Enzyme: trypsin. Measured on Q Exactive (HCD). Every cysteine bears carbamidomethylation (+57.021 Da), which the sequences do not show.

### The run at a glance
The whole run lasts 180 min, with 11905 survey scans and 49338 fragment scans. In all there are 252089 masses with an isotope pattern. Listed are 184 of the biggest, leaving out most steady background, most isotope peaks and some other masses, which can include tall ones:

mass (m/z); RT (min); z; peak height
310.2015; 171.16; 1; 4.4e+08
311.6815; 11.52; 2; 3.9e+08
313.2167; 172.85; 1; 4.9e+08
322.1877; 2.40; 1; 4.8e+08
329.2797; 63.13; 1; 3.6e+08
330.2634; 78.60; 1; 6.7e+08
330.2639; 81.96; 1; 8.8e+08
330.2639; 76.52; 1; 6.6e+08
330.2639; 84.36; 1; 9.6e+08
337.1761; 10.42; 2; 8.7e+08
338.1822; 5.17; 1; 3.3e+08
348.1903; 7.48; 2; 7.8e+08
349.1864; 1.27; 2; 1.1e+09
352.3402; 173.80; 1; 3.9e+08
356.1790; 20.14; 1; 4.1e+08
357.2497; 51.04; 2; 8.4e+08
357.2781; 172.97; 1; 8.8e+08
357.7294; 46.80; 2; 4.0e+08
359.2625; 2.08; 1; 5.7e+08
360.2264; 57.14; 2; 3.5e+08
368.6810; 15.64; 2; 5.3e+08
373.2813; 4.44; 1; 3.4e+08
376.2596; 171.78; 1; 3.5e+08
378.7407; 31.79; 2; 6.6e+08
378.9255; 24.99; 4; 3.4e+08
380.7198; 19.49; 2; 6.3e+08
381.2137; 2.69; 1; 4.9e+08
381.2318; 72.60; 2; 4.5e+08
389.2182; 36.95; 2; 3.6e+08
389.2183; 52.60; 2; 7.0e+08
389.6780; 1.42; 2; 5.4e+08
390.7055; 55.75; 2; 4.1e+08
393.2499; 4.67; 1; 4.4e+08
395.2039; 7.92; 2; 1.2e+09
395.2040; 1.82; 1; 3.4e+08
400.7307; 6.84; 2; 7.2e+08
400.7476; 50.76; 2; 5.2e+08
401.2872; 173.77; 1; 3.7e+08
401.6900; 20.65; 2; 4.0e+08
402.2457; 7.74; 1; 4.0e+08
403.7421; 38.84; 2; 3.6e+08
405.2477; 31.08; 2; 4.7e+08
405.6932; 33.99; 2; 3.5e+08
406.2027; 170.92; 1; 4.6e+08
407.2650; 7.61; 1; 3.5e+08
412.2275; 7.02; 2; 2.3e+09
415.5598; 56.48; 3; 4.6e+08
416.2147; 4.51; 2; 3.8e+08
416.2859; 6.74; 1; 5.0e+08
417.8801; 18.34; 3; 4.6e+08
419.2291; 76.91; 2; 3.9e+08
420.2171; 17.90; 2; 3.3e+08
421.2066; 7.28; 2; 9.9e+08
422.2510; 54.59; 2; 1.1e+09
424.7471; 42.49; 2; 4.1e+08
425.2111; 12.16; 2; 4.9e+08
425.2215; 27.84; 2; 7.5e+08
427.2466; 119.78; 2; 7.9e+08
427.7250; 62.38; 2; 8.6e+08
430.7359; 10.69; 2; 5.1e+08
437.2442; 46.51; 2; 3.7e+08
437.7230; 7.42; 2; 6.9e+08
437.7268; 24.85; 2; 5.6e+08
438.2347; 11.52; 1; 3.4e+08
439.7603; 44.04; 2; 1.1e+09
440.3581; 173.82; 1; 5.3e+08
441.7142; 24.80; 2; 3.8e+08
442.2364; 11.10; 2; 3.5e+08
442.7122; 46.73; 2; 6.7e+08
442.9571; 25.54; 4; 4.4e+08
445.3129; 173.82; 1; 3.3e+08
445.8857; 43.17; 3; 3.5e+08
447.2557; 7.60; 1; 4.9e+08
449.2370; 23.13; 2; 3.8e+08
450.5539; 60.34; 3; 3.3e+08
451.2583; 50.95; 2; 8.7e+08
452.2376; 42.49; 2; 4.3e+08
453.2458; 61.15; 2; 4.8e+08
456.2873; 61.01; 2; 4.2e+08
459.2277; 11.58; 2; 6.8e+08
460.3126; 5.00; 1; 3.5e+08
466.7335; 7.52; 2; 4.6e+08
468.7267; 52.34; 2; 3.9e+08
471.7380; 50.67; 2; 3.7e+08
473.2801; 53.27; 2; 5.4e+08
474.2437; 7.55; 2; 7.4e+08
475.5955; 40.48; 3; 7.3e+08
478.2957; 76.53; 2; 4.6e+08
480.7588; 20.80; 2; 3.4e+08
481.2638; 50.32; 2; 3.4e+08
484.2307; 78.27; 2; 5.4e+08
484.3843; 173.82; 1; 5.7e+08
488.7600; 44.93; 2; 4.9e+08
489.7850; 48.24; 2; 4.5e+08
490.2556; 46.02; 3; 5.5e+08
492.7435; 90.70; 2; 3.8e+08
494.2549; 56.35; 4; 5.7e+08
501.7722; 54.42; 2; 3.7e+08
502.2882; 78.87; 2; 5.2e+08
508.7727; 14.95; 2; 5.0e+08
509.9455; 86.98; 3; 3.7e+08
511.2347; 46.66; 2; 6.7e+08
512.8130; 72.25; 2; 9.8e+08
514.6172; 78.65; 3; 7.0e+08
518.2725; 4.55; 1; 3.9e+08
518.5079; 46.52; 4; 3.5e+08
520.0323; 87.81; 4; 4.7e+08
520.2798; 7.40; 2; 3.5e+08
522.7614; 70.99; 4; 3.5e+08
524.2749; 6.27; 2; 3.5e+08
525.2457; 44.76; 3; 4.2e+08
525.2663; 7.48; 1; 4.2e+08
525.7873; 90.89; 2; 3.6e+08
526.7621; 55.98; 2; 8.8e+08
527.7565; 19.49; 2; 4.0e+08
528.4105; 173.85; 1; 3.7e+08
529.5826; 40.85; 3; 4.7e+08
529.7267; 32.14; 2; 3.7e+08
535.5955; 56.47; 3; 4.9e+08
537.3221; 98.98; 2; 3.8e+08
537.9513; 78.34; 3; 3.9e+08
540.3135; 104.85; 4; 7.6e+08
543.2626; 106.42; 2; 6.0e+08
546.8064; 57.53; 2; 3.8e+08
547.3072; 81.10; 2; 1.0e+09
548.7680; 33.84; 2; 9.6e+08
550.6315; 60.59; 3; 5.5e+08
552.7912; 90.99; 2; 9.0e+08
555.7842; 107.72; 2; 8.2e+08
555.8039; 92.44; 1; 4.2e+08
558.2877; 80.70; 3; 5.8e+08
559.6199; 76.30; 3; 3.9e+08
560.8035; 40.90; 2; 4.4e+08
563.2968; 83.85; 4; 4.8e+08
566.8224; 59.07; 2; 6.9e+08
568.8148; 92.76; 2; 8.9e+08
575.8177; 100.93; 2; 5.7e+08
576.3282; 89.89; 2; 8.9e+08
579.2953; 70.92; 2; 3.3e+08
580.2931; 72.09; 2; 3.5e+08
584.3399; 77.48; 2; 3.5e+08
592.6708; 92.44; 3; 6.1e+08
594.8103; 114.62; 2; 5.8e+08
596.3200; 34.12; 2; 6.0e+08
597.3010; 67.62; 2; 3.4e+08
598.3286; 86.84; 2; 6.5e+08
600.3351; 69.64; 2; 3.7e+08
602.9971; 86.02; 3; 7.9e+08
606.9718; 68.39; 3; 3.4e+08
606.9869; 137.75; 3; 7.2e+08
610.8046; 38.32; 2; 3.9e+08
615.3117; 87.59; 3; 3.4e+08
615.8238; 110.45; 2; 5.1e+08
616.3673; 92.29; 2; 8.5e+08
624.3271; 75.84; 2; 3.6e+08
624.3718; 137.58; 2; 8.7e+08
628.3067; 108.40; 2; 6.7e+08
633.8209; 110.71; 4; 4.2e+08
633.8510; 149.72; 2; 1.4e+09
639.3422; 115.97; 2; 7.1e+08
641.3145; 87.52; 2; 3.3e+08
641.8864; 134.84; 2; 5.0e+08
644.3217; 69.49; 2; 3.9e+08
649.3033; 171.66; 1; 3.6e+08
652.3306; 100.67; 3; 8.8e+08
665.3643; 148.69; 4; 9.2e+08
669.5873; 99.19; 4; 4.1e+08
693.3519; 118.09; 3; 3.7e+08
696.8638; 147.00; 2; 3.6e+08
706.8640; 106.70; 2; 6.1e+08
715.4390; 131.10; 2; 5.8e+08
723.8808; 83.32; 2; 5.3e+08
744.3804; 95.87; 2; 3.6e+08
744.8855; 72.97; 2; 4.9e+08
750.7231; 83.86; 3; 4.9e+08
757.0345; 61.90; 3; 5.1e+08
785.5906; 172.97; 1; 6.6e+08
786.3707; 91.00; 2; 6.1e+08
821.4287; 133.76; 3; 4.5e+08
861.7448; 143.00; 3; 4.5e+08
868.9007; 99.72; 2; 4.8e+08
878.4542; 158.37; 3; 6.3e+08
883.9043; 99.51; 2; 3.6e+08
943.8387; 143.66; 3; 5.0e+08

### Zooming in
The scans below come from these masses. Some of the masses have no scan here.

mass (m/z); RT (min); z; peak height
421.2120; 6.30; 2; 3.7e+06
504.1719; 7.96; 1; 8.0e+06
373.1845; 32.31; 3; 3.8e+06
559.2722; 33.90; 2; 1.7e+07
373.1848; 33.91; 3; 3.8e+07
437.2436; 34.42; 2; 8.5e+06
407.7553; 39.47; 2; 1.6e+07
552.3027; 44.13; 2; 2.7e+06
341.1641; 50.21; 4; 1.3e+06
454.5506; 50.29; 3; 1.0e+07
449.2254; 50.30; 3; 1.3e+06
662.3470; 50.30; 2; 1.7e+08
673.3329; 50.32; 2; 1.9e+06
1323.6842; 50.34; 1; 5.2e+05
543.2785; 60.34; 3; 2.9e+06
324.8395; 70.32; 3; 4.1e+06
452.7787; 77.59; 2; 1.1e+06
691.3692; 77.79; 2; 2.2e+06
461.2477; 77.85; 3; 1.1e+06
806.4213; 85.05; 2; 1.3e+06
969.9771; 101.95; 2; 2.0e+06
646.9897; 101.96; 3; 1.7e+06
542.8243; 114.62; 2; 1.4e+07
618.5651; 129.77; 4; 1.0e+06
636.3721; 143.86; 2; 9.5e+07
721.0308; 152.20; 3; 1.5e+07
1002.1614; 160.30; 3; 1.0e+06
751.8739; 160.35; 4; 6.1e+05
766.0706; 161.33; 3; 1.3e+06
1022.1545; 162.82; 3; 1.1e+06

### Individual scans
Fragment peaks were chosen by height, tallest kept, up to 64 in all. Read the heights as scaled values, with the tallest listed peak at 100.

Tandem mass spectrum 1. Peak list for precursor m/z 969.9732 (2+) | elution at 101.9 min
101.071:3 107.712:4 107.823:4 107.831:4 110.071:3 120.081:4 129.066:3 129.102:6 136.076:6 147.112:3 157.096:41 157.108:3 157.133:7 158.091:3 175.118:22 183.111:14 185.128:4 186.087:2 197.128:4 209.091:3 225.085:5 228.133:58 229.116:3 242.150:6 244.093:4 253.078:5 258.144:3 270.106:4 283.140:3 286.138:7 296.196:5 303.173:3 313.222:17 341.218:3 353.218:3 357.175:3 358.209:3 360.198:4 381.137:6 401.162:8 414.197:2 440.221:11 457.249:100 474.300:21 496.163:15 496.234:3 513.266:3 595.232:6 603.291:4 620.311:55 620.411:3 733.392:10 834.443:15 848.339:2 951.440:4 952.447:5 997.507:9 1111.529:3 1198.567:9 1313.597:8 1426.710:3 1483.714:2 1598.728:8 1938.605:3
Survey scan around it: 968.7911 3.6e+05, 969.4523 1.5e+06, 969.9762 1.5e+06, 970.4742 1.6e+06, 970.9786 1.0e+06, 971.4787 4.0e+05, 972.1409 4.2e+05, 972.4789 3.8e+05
Suggested sequence: VGALN[Deamidated]GLDSNYTIYPGQR [very strong, 99%]
Fragment annotation: 101.071 -> Q immonium; 129.066 -> internal GA; 129.102 -> a2; 136.076 -> Y immonium; 157.096 -> b2; 157.108 -> y1-H2O; 157.133 -> internal AL-CO; 158.091 -> y1-NH3; 175.118 -> y1; 185.128 -> internal AL; 186.087 -> internal GQ; 228.133 -> b3; 229.116 -> internal LN[Deamidated]; 242.150 -> internal GAL; 283.140 -> internal PGQ; 286.138 -> internal LN[Deamidated]G; 303.173 -> y2; 313.222 -> a4; 341.218 -> b4; 357.175 -> internal GALN[Deamidated]; 360.198 -> y3; 401.162 -> internal N[Deamidated]GLD; 440.221 -> y4-NH3; 457.249 -> y4; 496.234 -> b6-NH3; 513.266 -> b6; 603.291 -> y5-NH3; 620.311 -> y5; 733.392 -> y6; 834.443 -> y7; 997.507 -> y8; 1111.529 -> y9; 1198.567 -> y10; 1313.597 -> y11; 1426.710 -> y12; 1483.714 -> y13; 1598.728 -> y14

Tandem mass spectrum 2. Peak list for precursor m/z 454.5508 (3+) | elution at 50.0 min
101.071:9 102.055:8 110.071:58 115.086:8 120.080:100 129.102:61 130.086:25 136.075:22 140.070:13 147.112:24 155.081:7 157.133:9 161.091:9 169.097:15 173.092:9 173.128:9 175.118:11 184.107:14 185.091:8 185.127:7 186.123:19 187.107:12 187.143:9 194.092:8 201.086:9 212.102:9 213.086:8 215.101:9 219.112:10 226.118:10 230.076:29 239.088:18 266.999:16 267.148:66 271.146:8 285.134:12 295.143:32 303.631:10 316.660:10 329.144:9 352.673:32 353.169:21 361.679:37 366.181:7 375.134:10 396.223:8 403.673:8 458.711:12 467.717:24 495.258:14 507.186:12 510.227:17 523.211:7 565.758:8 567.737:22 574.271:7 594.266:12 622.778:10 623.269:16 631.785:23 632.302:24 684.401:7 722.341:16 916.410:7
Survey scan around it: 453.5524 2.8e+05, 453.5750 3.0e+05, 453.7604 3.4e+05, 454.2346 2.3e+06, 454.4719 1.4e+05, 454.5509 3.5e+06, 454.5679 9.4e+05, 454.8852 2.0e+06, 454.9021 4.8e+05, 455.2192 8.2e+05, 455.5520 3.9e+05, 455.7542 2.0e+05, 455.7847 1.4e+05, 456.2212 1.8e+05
Suggested sequence: VDNVPDPQLQAK + a calcium ion in place of two protons (+37.947 Da) (site open) [strong, 90%]
Fragment annotation: 101.071 -> Q immonium; 129.102 -> y1-H2O; 130.086 -> y1-NH3; 147.112 -> y1; 187.107 -> a2; 215.101 -> b2; 329.144 -> b3; 458.711 -> y8-H2O 2+; 467.717 -> y8 2+; 565.758 -> y10-NH3 2+; 574.271 -> y10 2+; 622.778 -> y11-H2O 2+; 623.269 -> y11-NH3 2+; 631.785 -> y11 2+; 684.401 -> y6; 916.410 -> y8-H2O

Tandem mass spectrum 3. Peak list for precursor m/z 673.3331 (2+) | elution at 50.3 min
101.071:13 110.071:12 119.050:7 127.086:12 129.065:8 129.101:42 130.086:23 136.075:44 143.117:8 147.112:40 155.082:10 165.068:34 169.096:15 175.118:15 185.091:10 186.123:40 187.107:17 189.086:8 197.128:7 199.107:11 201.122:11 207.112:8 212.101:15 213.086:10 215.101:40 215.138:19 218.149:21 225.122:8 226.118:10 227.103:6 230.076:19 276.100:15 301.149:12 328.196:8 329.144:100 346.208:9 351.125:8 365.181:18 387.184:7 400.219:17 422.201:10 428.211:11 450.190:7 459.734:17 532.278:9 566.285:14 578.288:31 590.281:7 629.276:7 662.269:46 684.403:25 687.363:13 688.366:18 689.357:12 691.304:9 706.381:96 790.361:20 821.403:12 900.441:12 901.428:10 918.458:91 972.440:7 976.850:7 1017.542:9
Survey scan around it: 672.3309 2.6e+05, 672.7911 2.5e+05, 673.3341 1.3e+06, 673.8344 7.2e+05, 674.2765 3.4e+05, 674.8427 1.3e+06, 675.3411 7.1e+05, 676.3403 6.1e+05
Against scan 2, this peptide measures about 15.98 Da lighter. The peaks in common include that scan's b2, b3, y1 and y6. Shifted by that mass, divided by the ion's charge: that scan's y8 2+ to 459.734, y10 2+ to 566.285.
Suggested sequence: VDNVPDPQLQAK + a sodium ion in place of a proton (+21.982 Da) (site open) [strong, 90%]
Fragment annotation: 101.071 -> Q immonium; 129.101 -> y1-H2O; 130.086 -> y1-NH3; 147.112 -> y1; 187.107 -> a2; 197.128 -> internal VP; 201.122 -> y2-NH3; 215.101 -> b2; 218.149 -> y2; 226.118 -> internal PQ; 230.076 -> internal DN; 301.149 -> a3; 328.196 -> y3-H2O; 329.144 -> b3; 346.208 -> y3; 400.219 -> a4; 428.211 -> b4; 459.734 -> y8 2+; 566.285 -> y10 2+; 662.269 -> b6; 684.403 -> y6; 821.403 -> y7; 900.441 -> y8-H2O; 901.428 -> y8-NH3; 918.458 -> y8

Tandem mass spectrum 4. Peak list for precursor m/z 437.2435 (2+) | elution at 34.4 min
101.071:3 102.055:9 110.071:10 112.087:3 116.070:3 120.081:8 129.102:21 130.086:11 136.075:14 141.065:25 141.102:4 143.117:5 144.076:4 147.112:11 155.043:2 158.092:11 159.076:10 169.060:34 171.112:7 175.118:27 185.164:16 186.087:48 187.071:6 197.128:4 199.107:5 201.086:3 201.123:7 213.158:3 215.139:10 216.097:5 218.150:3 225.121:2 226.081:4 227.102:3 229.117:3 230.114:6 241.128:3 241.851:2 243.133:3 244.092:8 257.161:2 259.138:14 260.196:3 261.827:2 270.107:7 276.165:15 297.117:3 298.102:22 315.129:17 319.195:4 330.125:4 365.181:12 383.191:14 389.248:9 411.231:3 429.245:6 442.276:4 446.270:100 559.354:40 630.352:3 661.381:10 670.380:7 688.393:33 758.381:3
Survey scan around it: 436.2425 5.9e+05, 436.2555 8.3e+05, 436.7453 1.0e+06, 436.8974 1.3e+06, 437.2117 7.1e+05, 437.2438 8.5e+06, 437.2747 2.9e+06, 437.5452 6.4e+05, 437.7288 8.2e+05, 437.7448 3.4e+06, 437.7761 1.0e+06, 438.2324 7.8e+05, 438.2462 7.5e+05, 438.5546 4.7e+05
Suggested sequence: ANELGLTR [very strong, 99%]
Fragment annotation: 102.055 -> E immonium; 112.087 -> R-NH3 immonium; 143.117 -> internal LG-CO; 158.092 -> a2; 169.060 -> b2-NH3; 171.112 -> internal LG; 175.118 -> y1; 186.087 -> b2; 197.128 -> internal LT-H2O; 215.139 -> internal LT; 216.097 -> internal NE-CO; 225.121 -> internal EL-H2O; 226.081 -> internal NE-H2O; 243.133 -> internal EL; 244.092 -> internal NE; 259.138 -> y2-NH3; 276.165 -> y2; 297.117 -> b3-H2O; 298.102 -> b3-NH3; 315.129 -> b3; 389.248 -> y3; 429.245 -> y4-NH3; 446.270 -> y4; 559.354 -> y5; 670.380 -> y6-H2O; 688.393 -> y6

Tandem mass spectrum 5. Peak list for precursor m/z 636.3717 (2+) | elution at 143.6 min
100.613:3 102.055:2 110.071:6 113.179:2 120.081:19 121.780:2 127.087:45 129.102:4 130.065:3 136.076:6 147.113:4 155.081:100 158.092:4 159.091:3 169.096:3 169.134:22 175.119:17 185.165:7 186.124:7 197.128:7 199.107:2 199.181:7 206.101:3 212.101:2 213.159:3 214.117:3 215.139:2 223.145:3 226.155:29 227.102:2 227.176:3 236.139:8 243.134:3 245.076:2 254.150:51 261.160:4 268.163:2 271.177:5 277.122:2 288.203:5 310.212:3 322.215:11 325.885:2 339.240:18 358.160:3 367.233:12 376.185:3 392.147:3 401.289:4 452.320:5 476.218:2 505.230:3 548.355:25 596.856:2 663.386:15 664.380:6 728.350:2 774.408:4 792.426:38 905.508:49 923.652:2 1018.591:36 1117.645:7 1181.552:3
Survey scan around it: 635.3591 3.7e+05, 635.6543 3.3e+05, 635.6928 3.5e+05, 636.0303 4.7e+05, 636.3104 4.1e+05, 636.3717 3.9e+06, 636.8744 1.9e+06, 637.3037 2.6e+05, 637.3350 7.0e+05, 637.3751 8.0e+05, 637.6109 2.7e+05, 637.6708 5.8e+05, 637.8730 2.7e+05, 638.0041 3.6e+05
Suggested sequence: GPVLLEDFILR [very strong, 99%]
Fragment annotation: 102.055 -> E immonium; 120.081 -> F immonium; 127.087 -> a2; 155.081 -> b2; 158.092 -> y1-NH3; 169.134 -> internal PV-CO; 175.119 -> y1; 185.165 -> internal VL-CO; 197.128 -> internal PV; 199.181 -> internal LL-CO; 213.159 -> internal VL; 215.139 -> internal LE-CO; 226.155 -> a3; 227.176 -> internal LL; 236.139 -> b3-H2O; 243.134 -> internal LE; 245.076 -> internal ED; 254.150 -> b3; 261.160 -> internal FI; 271.177 -> y2-NH3; 288.203 -> y2; 310.212 -> internal PVL; 339.240 -> a4; 358.160 -> internal LED; 367.233 -> b4; 376.185 -> internal DFI; 392.147 -> internal EDF; 401.289 -> y3; 505.230 -> internal LEDF; 548.355 -> y4; 663.386 -> y5; 774.408 -> y6-H2O; 792.426 -> y6; 905.508 -> y7; 1018.591 -> y8

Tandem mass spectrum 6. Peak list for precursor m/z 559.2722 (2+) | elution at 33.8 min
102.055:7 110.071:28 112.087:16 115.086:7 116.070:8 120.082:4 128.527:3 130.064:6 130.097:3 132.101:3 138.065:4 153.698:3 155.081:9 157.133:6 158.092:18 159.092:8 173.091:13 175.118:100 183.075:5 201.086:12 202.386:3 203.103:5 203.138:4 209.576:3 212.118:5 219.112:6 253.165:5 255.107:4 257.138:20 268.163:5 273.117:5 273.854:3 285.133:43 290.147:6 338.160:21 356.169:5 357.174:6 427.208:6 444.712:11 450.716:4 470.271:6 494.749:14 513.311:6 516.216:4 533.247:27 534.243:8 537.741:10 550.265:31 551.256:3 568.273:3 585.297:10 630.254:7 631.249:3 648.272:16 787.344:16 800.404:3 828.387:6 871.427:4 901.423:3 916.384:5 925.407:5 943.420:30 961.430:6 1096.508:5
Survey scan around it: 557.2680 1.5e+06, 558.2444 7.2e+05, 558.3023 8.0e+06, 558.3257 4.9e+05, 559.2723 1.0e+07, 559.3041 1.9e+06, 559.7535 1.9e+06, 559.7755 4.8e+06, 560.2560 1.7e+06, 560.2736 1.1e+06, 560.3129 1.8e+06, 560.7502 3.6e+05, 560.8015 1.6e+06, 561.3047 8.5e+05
Suggested sequence: EAIRDGWDR [very strong, 99%]
Fragment annotation: 102.055 -> a1; 112.087 -> R-NH3 immonium; 158.092 -> y1-NH3; 159.092 -> W immonium; 173.091 -> a2; 175.118 -> y1; 183.075 -> b2-H2O; 201.086 -> b2; 273.117 -> y2-NH3; 290.147 -> y2; 450.716 -> y7-NH3 2+; 470.271 -> b4; 494.749 -> y8 2+; 516.216 -> y4-NH3; 533.247 -> y4; 550.265 -> p-H2O 2+; 568.273 -> b5-NH3; 585.297 -> b5; 630.254 -> y5-H2O; 631.249 -> y5-NH3; 648.272 -> y5; 787.344 -> y6-NH3; 800.404 -> a7; 828.387 -> b7; 925.407 -> b8-H2O; 943.420 -> b8

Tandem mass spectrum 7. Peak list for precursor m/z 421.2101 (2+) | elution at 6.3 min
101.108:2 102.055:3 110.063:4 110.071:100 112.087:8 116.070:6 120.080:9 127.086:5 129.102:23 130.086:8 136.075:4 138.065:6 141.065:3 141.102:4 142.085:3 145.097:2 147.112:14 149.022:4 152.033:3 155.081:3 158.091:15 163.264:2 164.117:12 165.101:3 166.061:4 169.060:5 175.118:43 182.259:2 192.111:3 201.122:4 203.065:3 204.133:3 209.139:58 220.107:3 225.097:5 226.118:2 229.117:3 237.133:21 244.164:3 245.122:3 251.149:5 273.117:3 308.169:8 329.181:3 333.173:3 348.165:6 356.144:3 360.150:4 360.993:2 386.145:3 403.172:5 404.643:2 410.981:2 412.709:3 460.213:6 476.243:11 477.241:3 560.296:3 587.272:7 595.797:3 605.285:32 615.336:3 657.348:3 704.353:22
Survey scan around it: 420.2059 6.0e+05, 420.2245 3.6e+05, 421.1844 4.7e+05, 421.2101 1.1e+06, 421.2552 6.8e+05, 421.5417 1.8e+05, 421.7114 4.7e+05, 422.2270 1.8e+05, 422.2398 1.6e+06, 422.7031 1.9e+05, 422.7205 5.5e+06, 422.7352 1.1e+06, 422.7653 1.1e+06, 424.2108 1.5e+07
Suggested sequence: HVEVSDR [moderate, 80%]
Fragment annotation: 102.055 -> E immonium; 110.071 -> H immonium; 112.087 -> R-NH3 immonium; 158.091 -> y1-NH3; 175.118 -> y1; 201.122 -> internal VE-CO; 203.065 -> internal SD; 209.139 -> a2; 229.117 -> internal VE; 237.133 -> b2; 273.117 -> y2-NH3; 348.165 -> b3-H2O; 360.150 -> y3-NH3; 476.243 -> y4; 587.272 -> y5-H2O; 605.285 -> y5; 704.353 -> y6

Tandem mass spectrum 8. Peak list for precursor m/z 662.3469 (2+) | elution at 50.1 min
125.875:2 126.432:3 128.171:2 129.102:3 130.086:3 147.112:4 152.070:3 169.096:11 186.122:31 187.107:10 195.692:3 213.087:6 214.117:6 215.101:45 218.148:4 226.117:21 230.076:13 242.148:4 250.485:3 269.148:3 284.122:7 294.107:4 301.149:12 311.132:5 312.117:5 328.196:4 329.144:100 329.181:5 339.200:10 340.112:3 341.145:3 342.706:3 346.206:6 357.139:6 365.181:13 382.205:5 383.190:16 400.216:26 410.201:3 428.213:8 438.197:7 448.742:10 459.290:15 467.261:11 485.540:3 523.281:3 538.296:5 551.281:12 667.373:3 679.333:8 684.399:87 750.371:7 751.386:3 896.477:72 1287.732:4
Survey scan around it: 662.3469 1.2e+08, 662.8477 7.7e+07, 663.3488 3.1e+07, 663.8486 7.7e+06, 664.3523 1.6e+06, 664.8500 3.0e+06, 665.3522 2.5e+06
Against scan 3, the neutral mass is about 21.97 Da lighter. The peaks in common include that scan's b2, b3, b4, y1, y2, y3 and y6. Shifted by that mass, divided by the ion's charge: scan 3's y8 to 896.477, y8 2+ to 448.742.
Suggested sequence: VDNVPDPQLQAK [very strong, 99%]
Fragment annotation: 129.102 -> y1-H2O; 130.086 -> y1-NH3; 147.112 -> y1; 186.122 -> internal NV-CO; 187.107 -> a2; 213.087 -> internal PD; 214.117 -> internal NV; 215.101 -> b2; 218.148 -> y2; 226.117 -> internal PQ; 230.076 -> internal DN; 242.148 -> internal QL; 301.149 -> a3; 311.132 -> b3-H2O; 312.117 -> b3-NH3; 328.196 -> y3-H2O; 329.144 -> b3; 329.181 -> y3-NH3; 339.200 -> internal PQL; 341.145 -> internal DPQ; 342.706 -> y6 2+; 346.206 -> y3; 400.216 -> y7 2+; 410.201 -> b4-H2O; 428.213 -> b4; 438.197 -> internal PDPQ; 448.742 -> y8 2+; 459.290 -> y4; 467.261 -> internal PQLQ; 538.296 -> internal PQLQA; 551.281 -> internal PDPQL; 667.373 -> y6-NH3; 679.333 -> internal PDPQLQ; 684.399 -> y6; 896.477 -> y8

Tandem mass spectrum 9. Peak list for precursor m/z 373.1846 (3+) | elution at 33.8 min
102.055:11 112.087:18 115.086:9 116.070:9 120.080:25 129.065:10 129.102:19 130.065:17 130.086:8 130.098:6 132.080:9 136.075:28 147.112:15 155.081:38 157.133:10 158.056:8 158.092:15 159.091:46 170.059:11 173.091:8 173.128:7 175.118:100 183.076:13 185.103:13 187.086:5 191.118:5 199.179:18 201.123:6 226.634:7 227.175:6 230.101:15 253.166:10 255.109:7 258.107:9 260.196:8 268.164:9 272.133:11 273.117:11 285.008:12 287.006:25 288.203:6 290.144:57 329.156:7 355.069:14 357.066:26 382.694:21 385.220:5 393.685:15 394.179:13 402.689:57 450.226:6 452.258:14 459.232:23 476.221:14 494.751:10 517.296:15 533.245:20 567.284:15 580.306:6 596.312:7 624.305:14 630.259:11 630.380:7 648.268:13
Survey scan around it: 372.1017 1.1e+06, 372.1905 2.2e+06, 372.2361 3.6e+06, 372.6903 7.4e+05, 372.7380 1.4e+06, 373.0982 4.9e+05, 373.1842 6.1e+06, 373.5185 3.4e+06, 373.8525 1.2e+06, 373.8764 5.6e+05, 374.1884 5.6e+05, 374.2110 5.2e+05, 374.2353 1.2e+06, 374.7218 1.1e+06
The same neutral mass as scan 6, in a different charge state and at about the same time. Recurring here: scan 6's y1, y2, y4, y5 and y8 2+.
Suggested sequence: EAIRDGWDR [very strong, 99%]
Fragment annotation: 102.055 -> a1; 112.087 -> R-NH3 immonium; 158.092 -> y1-NH3; 159.091 -> W immonium; 173.091 -> a2; 175.118 -> y1; 183.076 -> b2-H2O; 226.634 -> b4-H2O 2+; 230.101 -> y3-NH3 2+; 272.133 -> y2-H2O; 273.117 -> y2-NH3; 290.144 -> y2; 329.156 -> internal RDG; 385.220 -> internal IRD; 393.685 -> y6-H2O 2+; 394.179 -> y6-NH3 2+; 402.689 -> y6 2+; 450.226 -> y7-H2O 2+; 452.258 -> b4-H2O; 459.232 -> y7 2+; 476.221 -> y3; 494.751 -> y8 2+; 533.245 -> y4; 567.284 -> b5-H2O; 624.305 -> b6-H2O; 630.259 -> y5-H2O; 648.268 -> y5

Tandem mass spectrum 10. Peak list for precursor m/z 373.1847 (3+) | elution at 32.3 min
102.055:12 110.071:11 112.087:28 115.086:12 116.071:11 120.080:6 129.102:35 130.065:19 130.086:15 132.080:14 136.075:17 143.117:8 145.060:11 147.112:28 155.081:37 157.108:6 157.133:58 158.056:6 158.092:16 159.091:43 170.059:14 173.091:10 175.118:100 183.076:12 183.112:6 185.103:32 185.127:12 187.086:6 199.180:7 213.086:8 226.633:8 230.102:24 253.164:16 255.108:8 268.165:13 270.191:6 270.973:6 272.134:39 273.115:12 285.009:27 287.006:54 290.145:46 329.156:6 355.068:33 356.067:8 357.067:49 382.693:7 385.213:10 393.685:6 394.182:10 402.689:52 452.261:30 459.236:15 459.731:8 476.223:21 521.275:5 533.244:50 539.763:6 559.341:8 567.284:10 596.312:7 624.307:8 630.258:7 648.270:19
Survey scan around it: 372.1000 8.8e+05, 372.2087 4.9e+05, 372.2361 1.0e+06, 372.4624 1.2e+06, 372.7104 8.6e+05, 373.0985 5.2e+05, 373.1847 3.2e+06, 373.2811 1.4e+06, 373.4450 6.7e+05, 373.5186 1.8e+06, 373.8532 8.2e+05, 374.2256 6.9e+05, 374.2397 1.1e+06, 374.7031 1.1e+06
The same precursor as scan 9. The peaks in common include that scan's y1, y2, y3, y4, y5, y6 2+ and y7 2+.
Suggested sequence: EAIRDGWDR [very strong, 99%]
Fragment annotation: 102.055 -> a1; 112.087 -> R-NH3 immonium; 157.108 -> y1-H2O; 157.133 -> internal AI-CO; 158.092 -> y1-NH3; 159.091 -> W immonium; 173.091 -> a2; 175.118 -> y1; 183.076 -> b2-H2O; 185.127 -> internal AI; 226.633 -> b4-H2O 2+; 230.102 -> y3-NH3 2+; 270.191 -> internal IR; 272.134 -> y2-H2O; 273.115 -> y2-NH3; 290.145 -> y2; 329.156 -> internal RDG; 393.685 -> y6-H2O 2+; 402.689 -> y6 2+; 452.261 -> b4-H2O; 459.236 -> y7 2+; 476.223 -> y3; 533.244 -> y4; 567.284 -> b5-H2O; 624.307 -> b6-H2O; 630.258 -> y5-H2O; 648.270 -> y5

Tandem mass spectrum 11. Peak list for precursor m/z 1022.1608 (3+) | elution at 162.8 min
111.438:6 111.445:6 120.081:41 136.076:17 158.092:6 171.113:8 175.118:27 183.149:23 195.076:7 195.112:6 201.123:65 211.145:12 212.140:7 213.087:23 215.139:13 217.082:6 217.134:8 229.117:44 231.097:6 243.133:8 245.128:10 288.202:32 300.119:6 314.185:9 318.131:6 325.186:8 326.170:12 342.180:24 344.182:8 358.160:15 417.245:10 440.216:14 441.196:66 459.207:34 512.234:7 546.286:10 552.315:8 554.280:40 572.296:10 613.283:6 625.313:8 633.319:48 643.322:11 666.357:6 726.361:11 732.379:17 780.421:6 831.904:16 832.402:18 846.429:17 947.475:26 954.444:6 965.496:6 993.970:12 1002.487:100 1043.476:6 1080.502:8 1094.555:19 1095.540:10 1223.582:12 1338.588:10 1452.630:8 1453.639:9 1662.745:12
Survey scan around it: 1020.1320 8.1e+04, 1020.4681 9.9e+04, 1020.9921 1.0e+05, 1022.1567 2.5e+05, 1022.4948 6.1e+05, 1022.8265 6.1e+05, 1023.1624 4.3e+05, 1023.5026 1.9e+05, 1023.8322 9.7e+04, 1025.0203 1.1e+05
Suggested sequence: DIETIATSETPPFPLNDEFTNVSEELR [very strong, 99%]
Fragment annotation: 120.081 -> F immonium; 158.092 -> y1-NH3; 175.118 -> y1; 183.149 -> internal PL-CO; 195.112 -> internal PP; 201.123 -> a2; 211.145 -> internal PL; 213.087 -> internal ET-H2O; 215.139 -> internal TI; 217.082 -> internal SE; 217.134 -> internal PF-CO; 229.117 -> b2; 231.097 -> internal ET; 243.133 -> internal IE; 245.128 -> internal PF; 288.202 -> y2; 300.119 -> internal TSE-H2O; 318.131 -> internal TSE; 325.186 -> internal PLN; 326.170 -> internal IET-H2O; 342.180 -> internal PPF; 344.182 -> internal IET; 358.160 -> b3; 417.245 -> y3; 440.216 -> internal PLND; 441.196 -> b4-H2O; 459.207 -> b4; 546.286 -> y4; 552.315 -> internal PPFPL; 554.280 -> b5-H2O; 572.296 -> b5; 625.313 -> b6-H2O; 633.319 -> y5; 643.322 -> b6; 666.357 -> internal PPFPLN; 726.361 -> b7-H2O; 732.379 -> y6; 831.904 -> y14 2+; 832.402 -> y14 2+ M+1; 846.429 -> y7; 947.475 -> y8; 993.970 -> y17-NH3 2+; 1002.487 -> y17 2+; 1043.476 -> b10-H2O; 1094.555 -> y9; 1223.582 -> y10

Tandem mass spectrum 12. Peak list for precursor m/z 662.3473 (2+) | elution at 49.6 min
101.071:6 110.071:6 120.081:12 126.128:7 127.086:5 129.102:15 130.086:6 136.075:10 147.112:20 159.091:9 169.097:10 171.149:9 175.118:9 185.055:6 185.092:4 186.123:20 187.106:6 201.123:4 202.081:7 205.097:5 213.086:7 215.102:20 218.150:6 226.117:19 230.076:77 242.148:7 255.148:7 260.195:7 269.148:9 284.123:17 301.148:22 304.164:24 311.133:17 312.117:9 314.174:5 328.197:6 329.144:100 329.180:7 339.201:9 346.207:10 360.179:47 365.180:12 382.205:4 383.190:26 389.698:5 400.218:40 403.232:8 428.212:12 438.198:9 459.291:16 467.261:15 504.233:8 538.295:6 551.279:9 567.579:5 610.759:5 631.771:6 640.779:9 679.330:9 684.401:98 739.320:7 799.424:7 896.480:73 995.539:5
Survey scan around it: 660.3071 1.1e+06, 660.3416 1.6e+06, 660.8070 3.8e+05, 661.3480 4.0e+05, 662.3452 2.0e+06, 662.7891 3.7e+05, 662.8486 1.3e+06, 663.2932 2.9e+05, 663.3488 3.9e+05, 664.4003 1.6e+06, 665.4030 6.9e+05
Same precursor as scan 8. The peaks in common include scan 8's b4, y1, y2, y3, y4, y6, y7 2+ and y8.
Suggested sequence: VDNVPDPQLQAK [very strong, 99%]
Fragment annotation: 101.071 -> Q immonium; 129.102 -> y1-H2O; 130.086 -> y1-NH3; 147.112 -> y1; 185.092 -> internal PD-CO; 187.106 -> a2; 201.123 -> y2-NH3; 202.081 -> internal DN-CO; 213.086 -> internal PD; 215.102 -> b2; 218.150 -> y2; 226.117 -> internal PQ; 230.076 -> internal DN; 242.148 -> internal QL; 301.148 -> a3; 311.133 -> b3-H2O; 312.117 -> b3-NH3; 328.197 -> y3-H2O; 329.144 -> b3; 329.180 -> y3-NH3; 339.201 -> internal PQL; 346.207 -> y3; 400.218 -> y7 2+; 428.212 -> b4; 438.198 -> internal PDPQ; 459.291 -> y4; 467.261 -> internal PQLQ; 538.295 -> internal PQLQA; 551.279 -> internal PDPQL; 684.401 -> y6; 799.424 -> y7; 896.480 -> y8; 995.539 -> y9

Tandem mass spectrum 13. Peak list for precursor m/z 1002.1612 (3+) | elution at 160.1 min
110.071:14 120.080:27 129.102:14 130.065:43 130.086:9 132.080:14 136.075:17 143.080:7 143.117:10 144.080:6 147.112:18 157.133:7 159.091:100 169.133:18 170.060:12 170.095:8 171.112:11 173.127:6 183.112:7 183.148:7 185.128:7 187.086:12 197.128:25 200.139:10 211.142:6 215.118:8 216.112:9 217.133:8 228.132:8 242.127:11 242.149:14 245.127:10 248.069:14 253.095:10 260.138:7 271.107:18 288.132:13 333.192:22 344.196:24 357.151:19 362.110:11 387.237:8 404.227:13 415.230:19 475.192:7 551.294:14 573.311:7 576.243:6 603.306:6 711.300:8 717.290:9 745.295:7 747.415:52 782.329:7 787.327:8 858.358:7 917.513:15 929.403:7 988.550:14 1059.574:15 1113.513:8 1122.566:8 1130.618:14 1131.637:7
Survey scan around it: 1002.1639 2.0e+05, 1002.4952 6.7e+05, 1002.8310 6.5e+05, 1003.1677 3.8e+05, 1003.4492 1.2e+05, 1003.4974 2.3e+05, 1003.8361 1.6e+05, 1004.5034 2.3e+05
Suggested sequence: WTSCNIFSTQDHAAAAIAAAGIPVFAWK [strong, 90%]
Fragment annotation: 110.071 -> H immonium; 120.080 -> F immonium; 129.102 -> y1-H2O; 130.086 -> y1-NH3; 143.080 -> internal AA; 143.117 -> internal GI-CO; 147.112 -> y1; 157.133 -> internal AI-CO; 159.091 -> W immonium; 169.133 -> internal PV-CO; 171.112 -> internal GI; 183.148 -> internal IP-CO; 185.128 -> internal AI; 197.128 -> internal PV; 200.139 -> internal NI-CO; 211.142 -> internal IP; 228.132 -> internal NI; 242.149 -> internal AGI; 248.069 -> internal SC; 260.138 -> a2; 288.132 -> b2; 333.192 -> y2; 344.196 -> internal PVF; 357.151 -> b3-H2O; 362.110 -> internal SCN; 404.227 -> y3; 415.230 -> internal PVFA; 475.192 -> internal SCNI; 551.294 -> y4; 745.295 -> b6-NH3; 747.415 -> y6; 917.513 -> y8; 929.403 -> b17-NH3 2+; 988.550 -> y9; 1130.618 -> y11

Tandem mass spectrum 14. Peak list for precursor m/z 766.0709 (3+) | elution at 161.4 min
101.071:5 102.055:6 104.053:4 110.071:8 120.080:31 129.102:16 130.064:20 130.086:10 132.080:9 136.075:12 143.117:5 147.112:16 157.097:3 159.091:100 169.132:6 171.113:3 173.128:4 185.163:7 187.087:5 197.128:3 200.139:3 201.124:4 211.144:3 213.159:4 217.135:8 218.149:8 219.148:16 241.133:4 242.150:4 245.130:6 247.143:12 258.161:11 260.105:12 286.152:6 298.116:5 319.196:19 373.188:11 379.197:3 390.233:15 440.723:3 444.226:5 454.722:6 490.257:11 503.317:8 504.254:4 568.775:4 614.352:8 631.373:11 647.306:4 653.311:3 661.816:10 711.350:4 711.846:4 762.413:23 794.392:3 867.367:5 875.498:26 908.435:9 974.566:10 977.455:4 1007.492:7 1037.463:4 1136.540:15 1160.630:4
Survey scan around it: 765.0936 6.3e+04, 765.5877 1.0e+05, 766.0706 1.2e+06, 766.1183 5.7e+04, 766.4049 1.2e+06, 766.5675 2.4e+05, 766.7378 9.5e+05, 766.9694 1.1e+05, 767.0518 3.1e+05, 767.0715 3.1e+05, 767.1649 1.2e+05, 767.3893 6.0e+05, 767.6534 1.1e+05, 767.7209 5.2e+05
Suggested sequence: VGIWSHNNVEWVIMQLATAK [very strong, 99%]
Fragment annotation: 101.071 -> Q immonium; 102.055 -> E immonium; 104.053 -> M immonium; 110.071 -> H immonium; 129.102 -> a2; 130.086 -> y1-NH3; 143.117 -> internal GI-CO; 147.112 -> y1; 157.097 -> b2; 159.091 -> W immonium; 171.113 -> internal GI; 185.163 -> internal VI-CO; 200.139 -> y2-H2O; 201.124 -> y2-NH3; 213.159 -> internal VI; 217.135 -> internal IM-CO; 218.149 -> y2; 242.150 -> internal QL; 245.130 -> internal IM; 258.161 -> internal WV-CO; 260.105 -> internal MQ; 286.152 -> internal WV; 319.196 -> y3; 373.188 -> internal IMQ; 390.233 -> y4; 444.226 -> internal GIWS; 454.722 -> b8 2+; 503.317 -> y5; 504.254 -> b9 2+; 568.775 -> b10 2+; 614.352 -> y6-NH3; 631.373 -> y6; 661.816 -> b11 2+; 711.350 -> b12 2+; 711.846 -> b12 2+ M+1; 762.413 -> y7; 794.392 -> b7; 875.498 -> y8; 908.435 -> b8; 974.566 -> y9; 1007.492 -> b9; 1136.540 -> b10

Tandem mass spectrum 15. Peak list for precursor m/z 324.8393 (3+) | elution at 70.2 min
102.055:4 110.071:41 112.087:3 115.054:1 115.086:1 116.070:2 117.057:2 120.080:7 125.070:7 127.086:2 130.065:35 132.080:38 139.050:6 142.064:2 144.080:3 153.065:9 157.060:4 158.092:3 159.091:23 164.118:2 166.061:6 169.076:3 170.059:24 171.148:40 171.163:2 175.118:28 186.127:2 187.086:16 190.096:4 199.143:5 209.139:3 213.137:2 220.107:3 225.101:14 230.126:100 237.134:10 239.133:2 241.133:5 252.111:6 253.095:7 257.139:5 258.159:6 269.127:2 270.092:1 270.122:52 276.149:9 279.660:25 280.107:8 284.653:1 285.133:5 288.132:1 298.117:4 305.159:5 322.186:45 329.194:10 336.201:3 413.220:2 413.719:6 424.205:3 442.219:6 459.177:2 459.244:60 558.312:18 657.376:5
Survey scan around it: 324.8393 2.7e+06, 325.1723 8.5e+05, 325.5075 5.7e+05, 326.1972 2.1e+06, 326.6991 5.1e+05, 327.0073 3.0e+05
Suggested sequence: EWVVHFR [very strong, 99%]
Fragment annotation: 102.055 -> a1; 110.071 -> H immonium; 112.087 -> R-NH3 immonium; 120.080 -> F immonium; 158.092 -> y1-NH3; 159.091 -> W immonium; 171.148 -> internal VV-CO; 175.118 -> y1; 199.143 -> internal VV; 209.139 -> internal VH-CO; 230.126 -> y3 2+; 237.134 -> internal VH; 257.139 -> internal HF-CO; 279.660 -> y4 2+; 285.133 -> internal HF; 288.132 -> a2; 298.117 -> b2-H2O; 305.159 -> y2-NH3; 322.186 -> y2; 329.194 -> y5 2+; 336.201 -> internal VVH; 413.719 -> y6-NH3 2+; 442.219 -> y3-NH3; 459.244 -> y3; 558.312 -> y4; 657.376 -> y5

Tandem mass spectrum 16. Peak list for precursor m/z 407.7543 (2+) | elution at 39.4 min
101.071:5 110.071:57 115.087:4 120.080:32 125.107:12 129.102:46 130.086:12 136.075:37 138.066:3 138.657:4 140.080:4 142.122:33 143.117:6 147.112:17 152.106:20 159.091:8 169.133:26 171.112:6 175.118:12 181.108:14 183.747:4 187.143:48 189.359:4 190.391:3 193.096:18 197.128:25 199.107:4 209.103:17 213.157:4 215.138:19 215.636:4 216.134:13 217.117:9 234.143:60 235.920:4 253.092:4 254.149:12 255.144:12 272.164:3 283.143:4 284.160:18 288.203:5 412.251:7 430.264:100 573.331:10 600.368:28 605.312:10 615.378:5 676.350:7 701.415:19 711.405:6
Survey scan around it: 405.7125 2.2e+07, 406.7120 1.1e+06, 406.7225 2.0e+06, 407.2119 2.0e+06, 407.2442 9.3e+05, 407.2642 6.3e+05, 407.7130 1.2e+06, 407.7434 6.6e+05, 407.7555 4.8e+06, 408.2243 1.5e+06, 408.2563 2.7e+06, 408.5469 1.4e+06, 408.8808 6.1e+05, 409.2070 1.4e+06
Suggested sequence: LTGIPVSK [strong, 95%]
Fragment annotation: 129.102 -> y1-H2O; 130.086 -> y1-NH3; 143.117 -> internal GI-CO; 147.112 -> y1; 171.112 -> internal GI; 187.143 -> a2; 197.128 -> b2-H2O; 215.138 -> b2; 215.636 -> y4 2+; 216.134 -> y2-H2O; 217.117 -> y2-NH3; 234.143 -> y2; 254.149 -> b3-H2O; 284.160 -> internal PVS; 412.251 -> y4-H2O; 430.264 -> y4; 600.368 -> y6; 701.415 -> y7

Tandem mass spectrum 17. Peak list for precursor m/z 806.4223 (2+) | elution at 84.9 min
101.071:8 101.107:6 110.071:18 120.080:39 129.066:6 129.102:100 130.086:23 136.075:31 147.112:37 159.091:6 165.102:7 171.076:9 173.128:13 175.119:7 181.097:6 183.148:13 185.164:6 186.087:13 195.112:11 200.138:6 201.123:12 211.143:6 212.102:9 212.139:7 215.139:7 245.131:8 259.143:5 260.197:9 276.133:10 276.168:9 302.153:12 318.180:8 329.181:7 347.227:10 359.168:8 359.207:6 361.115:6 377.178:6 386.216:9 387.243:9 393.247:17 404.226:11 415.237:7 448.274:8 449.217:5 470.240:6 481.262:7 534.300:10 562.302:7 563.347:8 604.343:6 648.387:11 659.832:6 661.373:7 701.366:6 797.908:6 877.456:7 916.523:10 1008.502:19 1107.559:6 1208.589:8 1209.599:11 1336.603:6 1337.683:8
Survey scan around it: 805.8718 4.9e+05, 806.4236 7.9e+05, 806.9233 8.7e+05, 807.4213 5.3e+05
Suggested sequence: KFQTVMNDLSTSLK [very strong, 99%]
Fragment annotation: 101.071 -> Q immonium; 101.107 -> a1; 120.080 -> F immonium; 129.102 -> y1-H2O; 130.086 -> y1-NH3; 147.112 -> y1; 259.143 -> b2-NH3; 260.197 -> y2; 276.168 -> b2; 329.181 -> internal QTV; 347.227 -> y3; 359.168 -> internal FQT-H2O; 361.115 -> internal MND; 377.178 -> internal FQT; 386.216 -> b3-H2O; 404.226 -> b3; 448.274 -> y4; 604.343 -> b5; 648.387 -> y6; 659.832 -> y12-H2O 2+; 797.908 -> p-NH3 2+; 877.456 -> y8; 1008.502 -> y9; 1107.559 -> y10

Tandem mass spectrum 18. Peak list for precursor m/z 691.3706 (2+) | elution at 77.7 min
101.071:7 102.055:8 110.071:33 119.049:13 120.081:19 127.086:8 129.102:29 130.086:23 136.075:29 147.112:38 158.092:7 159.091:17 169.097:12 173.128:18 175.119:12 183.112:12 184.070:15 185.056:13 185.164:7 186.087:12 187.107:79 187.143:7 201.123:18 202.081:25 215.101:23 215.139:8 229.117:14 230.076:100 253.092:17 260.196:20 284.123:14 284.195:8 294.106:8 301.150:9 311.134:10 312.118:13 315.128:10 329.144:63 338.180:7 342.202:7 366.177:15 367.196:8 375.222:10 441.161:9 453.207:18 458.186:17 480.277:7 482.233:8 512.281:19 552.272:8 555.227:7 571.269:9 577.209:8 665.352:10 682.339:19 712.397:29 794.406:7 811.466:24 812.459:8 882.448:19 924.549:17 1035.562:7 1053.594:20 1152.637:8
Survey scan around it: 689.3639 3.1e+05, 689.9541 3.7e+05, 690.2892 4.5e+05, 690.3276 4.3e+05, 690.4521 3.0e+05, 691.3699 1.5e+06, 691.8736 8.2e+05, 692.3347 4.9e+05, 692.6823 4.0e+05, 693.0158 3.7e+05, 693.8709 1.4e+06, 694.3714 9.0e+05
Suggested sequence: NDVELVSLHDIK [very strong, 99%]
Fragment annotation: 102.055 -> E immonium; 110.071 -> H immonium; 129.102 -> y1-H2O; 130.086 -> y1-NH3; 147.112 -> y1; 169.097 -> internal VS-H2O; 173.128 -> internal SL-CO; 183.112 -> internal SL-H2O; 187.107 -> internal VS; 201.123 -> internal SL; 202.081 -> a2; 215.101 -> internal DV; 229.117 -> internal VE; 230.076 -> b2; 253.092 -> internal HD; 260.196 -> y2; 301.150 -> a3; 311.134 -> b3-H2O; 312.118 -> b3-NH3; 329.144 -> b3; 338.180 -> internal SLH; 342.202 -> internal VEL; 366.177 -> internal LHD; 375.222 -> y3; 441.161 -> b4-NH3; 453.207 -> internal SLHD; 458.186 -> b4; 512.281 -> y4; 571.269 -> b5; 712.397 -> y6; 811.466 -> y7; 924.549 -> y8; 1053.594 -> y9

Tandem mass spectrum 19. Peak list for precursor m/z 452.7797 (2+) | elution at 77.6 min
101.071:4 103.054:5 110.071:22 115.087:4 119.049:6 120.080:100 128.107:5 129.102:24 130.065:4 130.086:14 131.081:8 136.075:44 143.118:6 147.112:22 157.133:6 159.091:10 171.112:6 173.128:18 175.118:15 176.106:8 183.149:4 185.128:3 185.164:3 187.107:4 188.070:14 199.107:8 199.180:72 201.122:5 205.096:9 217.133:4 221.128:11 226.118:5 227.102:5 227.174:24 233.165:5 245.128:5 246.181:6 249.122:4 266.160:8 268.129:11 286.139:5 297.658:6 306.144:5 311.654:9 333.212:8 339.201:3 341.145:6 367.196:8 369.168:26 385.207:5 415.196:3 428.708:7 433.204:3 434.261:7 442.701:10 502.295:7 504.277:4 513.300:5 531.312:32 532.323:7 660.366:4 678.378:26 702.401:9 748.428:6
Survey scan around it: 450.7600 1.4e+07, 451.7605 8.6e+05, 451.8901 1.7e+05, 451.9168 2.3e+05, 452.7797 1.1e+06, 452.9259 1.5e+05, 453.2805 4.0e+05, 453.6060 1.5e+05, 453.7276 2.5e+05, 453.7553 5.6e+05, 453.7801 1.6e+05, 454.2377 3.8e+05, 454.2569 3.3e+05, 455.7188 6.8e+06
Suggested sequence: LLFPTSVK [very strong, 98%]
Fragment annotation: 120.080 -> F immonium; 129.102 -> y1-H2O; 130.086 -> y1-NH3; 147.112 -> y1; 171.112 -> internal PT-CO; 187.107 -> internal SV; 199.107 -> internal PT; 199.180 -> a2; 217.133 -> internal FP-CO; 227.174 -> b2; 245.128 -> internal FP; 246.181 -> y2; 266.160 -> y5 2+; 268.129 -> internal PTS-H2O; 286.139 -> internal PTS; 333.212 -> y3; 385.207 -> internal PTSV; 433.204 -> internal FPTS; 434.261 -> y4; 513.300 -> y5-H2O; 531.312 -> y5; 660.366 -> y6-H2O; 678.378 -> y6

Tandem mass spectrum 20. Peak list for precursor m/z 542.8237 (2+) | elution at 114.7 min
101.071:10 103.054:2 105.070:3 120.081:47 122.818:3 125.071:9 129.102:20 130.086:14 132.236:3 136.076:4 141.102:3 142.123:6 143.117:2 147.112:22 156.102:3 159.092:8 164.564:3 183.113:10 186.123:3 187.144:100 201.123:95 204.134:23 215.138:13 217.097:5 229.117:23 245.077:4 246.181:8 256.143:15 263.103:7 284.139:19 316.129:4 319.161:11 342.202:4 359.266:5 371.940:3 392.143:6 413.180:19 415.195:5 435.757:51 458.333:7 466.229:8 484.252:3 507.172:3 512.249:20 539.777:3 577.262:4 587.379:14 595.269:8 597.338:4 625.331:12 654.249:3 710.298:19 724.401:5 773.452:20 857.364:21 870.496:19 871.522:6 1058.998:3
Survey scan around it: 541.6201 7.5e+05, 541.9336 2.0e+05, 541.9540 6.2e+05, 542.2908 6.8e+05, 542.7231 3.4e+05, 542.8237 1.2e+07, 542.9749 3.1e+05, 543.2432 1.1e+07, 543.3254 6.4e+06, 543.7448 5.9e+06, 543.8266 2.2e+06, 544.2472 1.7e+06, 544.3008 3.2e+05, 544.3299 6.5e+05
Suggested sequence: no confident match

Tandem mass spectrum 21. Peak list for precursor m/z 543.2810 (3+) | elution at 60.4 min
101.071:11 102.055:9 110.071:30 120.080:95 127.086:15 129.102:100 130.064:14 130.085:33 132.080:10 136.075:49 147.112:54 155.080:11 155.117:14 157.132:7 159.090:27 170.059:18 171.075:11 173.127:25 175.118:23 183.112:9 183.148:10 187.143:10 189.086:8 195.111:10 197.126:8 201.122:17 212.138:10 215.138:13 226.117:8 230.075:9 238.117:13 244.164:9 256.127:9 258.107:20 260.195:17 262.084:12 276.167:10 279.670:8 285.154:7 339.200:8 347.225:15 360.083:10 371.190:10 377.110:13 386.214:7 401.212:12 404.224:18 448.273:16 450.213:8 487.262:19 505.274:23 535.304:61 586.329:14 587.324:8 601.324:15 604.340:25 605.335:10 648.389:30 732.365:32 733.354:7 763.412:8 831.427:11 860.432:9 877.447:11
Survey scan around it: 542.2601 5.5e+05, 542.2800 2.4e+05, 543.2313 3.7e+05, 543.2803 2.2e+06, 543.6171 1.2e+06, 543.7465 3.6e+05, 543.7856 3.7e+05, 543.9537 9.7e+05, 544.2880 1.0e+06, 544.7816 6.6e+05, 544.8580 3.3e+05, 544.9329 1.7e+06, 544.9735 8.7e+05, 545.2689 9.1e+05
Compared with scan 17, the neutral mass is about 15.99 Da heavier. Recurring here: that scan's b3, b5, y1, y2, y3, y4, y6 and y8.
Suggested sequence: KFQTVM[Oxidation]NDLSTSLK [very strong, 99%]
Fragment annotation: 101.071 -> Q immonium; 120.080 -> F immonium; 129.102 -> y1-H2O; 130.085 -> y1-NH3; 147.112 -> y1; 171.075 -> internal ST-H2O; 173.127 -> internal TV-CO; 183.112 -> internal TV-H2O; 189.086 -> internal ST; 201.122 -> internal TV; 230.075 -> internal ND; 260.195 -> y2; 262.084 -> internal M[Oxidation]N; 276.167 -> b2; 347.225 -> y3; 377.110 -> internal M[Oxidation]ND; 386.214 -> b3-H2O; 404.224 -> b3; 448.273 -> y4; 487.262 -> b4-H2O; 505.274 -> b4; 535.304 -> y5; 586.329 -> b5-H2O; 604.340 -> b5; 648.389 -> y6; 732.365 -> b13-H2O 2+; 733.354 -> b6-H2O; 763.412 -> y7; 860.432 -> y8-NH3; 877.447 -> y8

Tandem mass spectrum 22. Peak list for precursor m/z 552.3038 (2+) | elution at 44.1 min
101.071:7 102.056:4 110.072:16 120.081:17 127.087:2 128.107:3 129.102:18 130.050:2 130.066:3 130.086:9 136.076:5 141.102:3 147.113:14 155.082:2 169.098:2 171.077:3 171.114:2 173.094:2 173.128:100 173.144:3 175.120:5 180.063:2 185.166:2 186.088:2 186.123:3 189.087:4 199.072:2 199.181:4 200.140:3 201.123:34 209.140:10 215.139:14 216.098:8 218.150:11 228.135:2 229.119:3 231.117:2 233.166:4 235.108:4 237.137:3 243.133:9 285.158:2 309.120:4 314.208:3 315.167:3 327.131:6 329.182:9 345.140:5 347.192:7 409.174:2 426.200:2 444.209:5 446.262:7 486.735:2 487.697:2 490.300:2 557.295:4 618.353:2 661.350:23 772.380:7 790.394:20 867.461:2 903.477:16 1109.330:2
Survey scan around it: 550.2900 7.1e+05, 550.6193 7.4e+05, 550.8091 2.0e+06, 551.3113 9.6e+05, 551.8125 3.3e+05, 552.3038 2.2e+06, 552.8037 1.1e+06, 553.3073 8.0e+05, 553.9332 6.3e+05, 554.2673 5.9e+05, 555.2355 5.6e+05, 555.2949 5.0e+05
Suggested sequence: SLIESQVEAK [very strong, 98%]
Fragment annotation: 101.071 -> Q immonium; 102.056 -> E immonium; 129.102 -> y1-H2O; 130.086 -> y1-NH3; 147.113 -> y1; 173.128 -> a2; 200.140 -> y2-H2O; 201.123 -> b2; 215.139 -> internal IE-CO; 216.098 -> internal SQ; 218.150 -> y2; 228.135 -> internal QV; 229.119 -> internal VE; 243.133 -> internal IE; 314.208 -> b3; 315.167 -> internal SQV; 327.131 -> internal ESQ-H2O; 329.182 -> y3-H2O; 345.140 -> internal ESQ; 347.192 -> y3; 444.209 -> internal ESQV; 446.262 -> y4; 557.295 -> y5-NH3; 661.350 -> y6; 772.380 -> y7-H2O; 790.394 -> y7; 903.477 -> y8

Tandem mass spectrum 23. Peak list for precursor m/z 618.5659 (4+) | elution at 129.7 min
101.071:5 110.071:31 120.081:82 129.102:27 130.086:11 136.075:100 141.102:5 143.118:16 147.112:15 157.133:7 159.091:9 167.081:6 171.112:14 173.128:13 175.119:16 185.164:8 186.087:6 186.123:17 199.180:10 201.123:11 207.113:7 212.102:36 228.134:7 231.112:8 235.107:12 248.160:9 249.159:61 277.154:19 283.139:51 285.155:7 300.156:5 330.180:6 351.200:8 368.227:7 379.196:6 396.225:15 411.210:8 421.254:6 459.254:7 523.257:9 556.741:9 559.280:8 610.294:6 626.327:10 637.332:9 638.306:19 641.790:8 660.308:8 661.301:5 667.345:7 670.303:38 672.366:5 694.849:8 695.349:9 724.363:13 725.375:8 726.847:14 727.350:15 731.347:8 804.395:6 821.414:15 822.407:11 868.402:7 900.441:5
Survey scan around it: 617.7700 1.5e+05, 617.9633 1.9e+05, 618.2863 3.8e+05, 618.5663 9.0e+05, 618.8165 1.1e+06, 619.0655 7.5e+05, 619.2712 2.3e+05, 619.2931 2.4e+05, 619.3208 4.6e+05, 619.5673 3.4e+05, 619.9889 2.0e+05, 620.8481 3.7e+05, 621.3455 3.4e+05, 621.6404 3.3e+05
Suggested sequence: IYPNAIFTVLGGIDEHAHGAM[Oxidation]TK [very strong, 99%]
Fragment annotation: 110.071 -> H immonium; 120.081 -> F immonium; 129.102 -> y1-H2O; 130.086 -> y1-NH3; 136.075 -> Y immonium; 143.118 -> internal LG-CO; 147.112 -> y1; 171.112 -> internal LG; 173.128 -> internal TV-CO; 186.087 -> internal NA; 201.123 -> internal TV; 212.102 -> internal PN; 228.134 -> internal LGG; 248.160 -> y2; 249.159 -> a2; 277.154 -> b2; 283.139 -> internal PNA; 396.225 -> internal PNAI; 459.254 -> y5-CH4SO; 523.257 -> y5; 556.741 -> y10 2+; 559.280 -> b5; 638.306 -> y13-CH4SO 2+; 641.790 -> y12 2+; 660.308 -> y6; 661.301 -> y13-H2O 2+; 667.345 -> y7-CH4SO; 670.303 -> y13 2+; 672.366 -> b6; 694.849 -> y14-CH4SO 2+; 695.349 -> y14-CH4SO 2+ M+1; 726.847 -> y14 2+; 727.350 -> y14 2+ M+1; 731.347 -> y7; 868.402 -> y8; 900.441 -> y17 2+

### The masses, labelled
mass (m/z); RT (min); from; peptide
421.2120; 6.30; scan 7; HVEVSDR (uncertain)
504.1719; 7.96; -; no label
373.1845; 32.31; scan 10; EAIRDGWDR
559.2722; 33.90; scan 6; EAIRDGWDR
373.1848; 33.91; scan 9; EAIRDGWDR
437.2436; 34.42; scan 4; ANELGLTR
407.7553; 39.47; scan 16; LTGIPVSK
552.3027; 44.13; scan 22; SLIESQVEAK
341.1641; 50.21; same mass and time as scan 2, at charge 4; VDNVPDPQLQAK plus a calcium ion in place of two protons (+37.947 Da), site not determined
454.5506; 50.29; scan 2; VDNVPDPQLQAK plus a calcium ion in place of two protons (+37.947 Da), site not determined
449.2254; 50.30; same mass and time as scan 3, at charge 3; VDNVPDPQLQAK, carrying a sodium ion in place of a proton (+21.982 Da) at an undetermined site
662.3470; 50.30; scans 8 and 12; VDNVPDPQLQAK
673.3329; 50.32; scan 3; VDNVPDPQLQAK with a sodium ion in place of a proton (+21.982 Da) (unlocalised)
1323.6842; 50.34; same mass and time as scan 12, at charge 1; VDNVPDPQLQAK
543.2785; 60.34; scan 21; KFQTVM[Oxidation]NDLSTSLK
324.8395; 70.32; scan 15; EWVVHFR
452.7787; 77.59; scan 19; LLFPTSVK
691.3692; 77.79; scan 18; NDVELVSLHDIK
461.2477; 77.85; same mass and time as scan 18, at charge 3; NDVELVSLHDIK
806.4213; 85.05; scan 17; KFQTVMNDLSTSLK
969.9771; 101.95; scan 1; VGALN[Deamidated]GLDSNYTIYPGQR
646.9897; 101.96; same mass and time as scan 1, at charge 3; VGALN[Deamidated]GLDSNYTIYPGQR
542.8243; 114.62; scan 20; no label
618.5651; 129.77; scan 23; IYPNAIFTVLGGIDEHAHGAM[Oxidation]TK
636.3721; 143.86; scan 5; GPVLLEDFILR
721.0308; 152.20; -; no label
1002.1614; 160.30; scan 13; WTSCNIFSTQDHAAAAIAAAGIPVFAWK
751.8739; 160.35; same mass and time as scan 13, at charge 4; WTSCNIFSTQDHAAAAIAAAGIPVFAWK
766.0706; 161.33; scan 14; VGIWSHNNVEWVIMQLATAK
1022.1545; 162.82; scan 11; DIETIATSETPPFPLNDEFTNVSEELR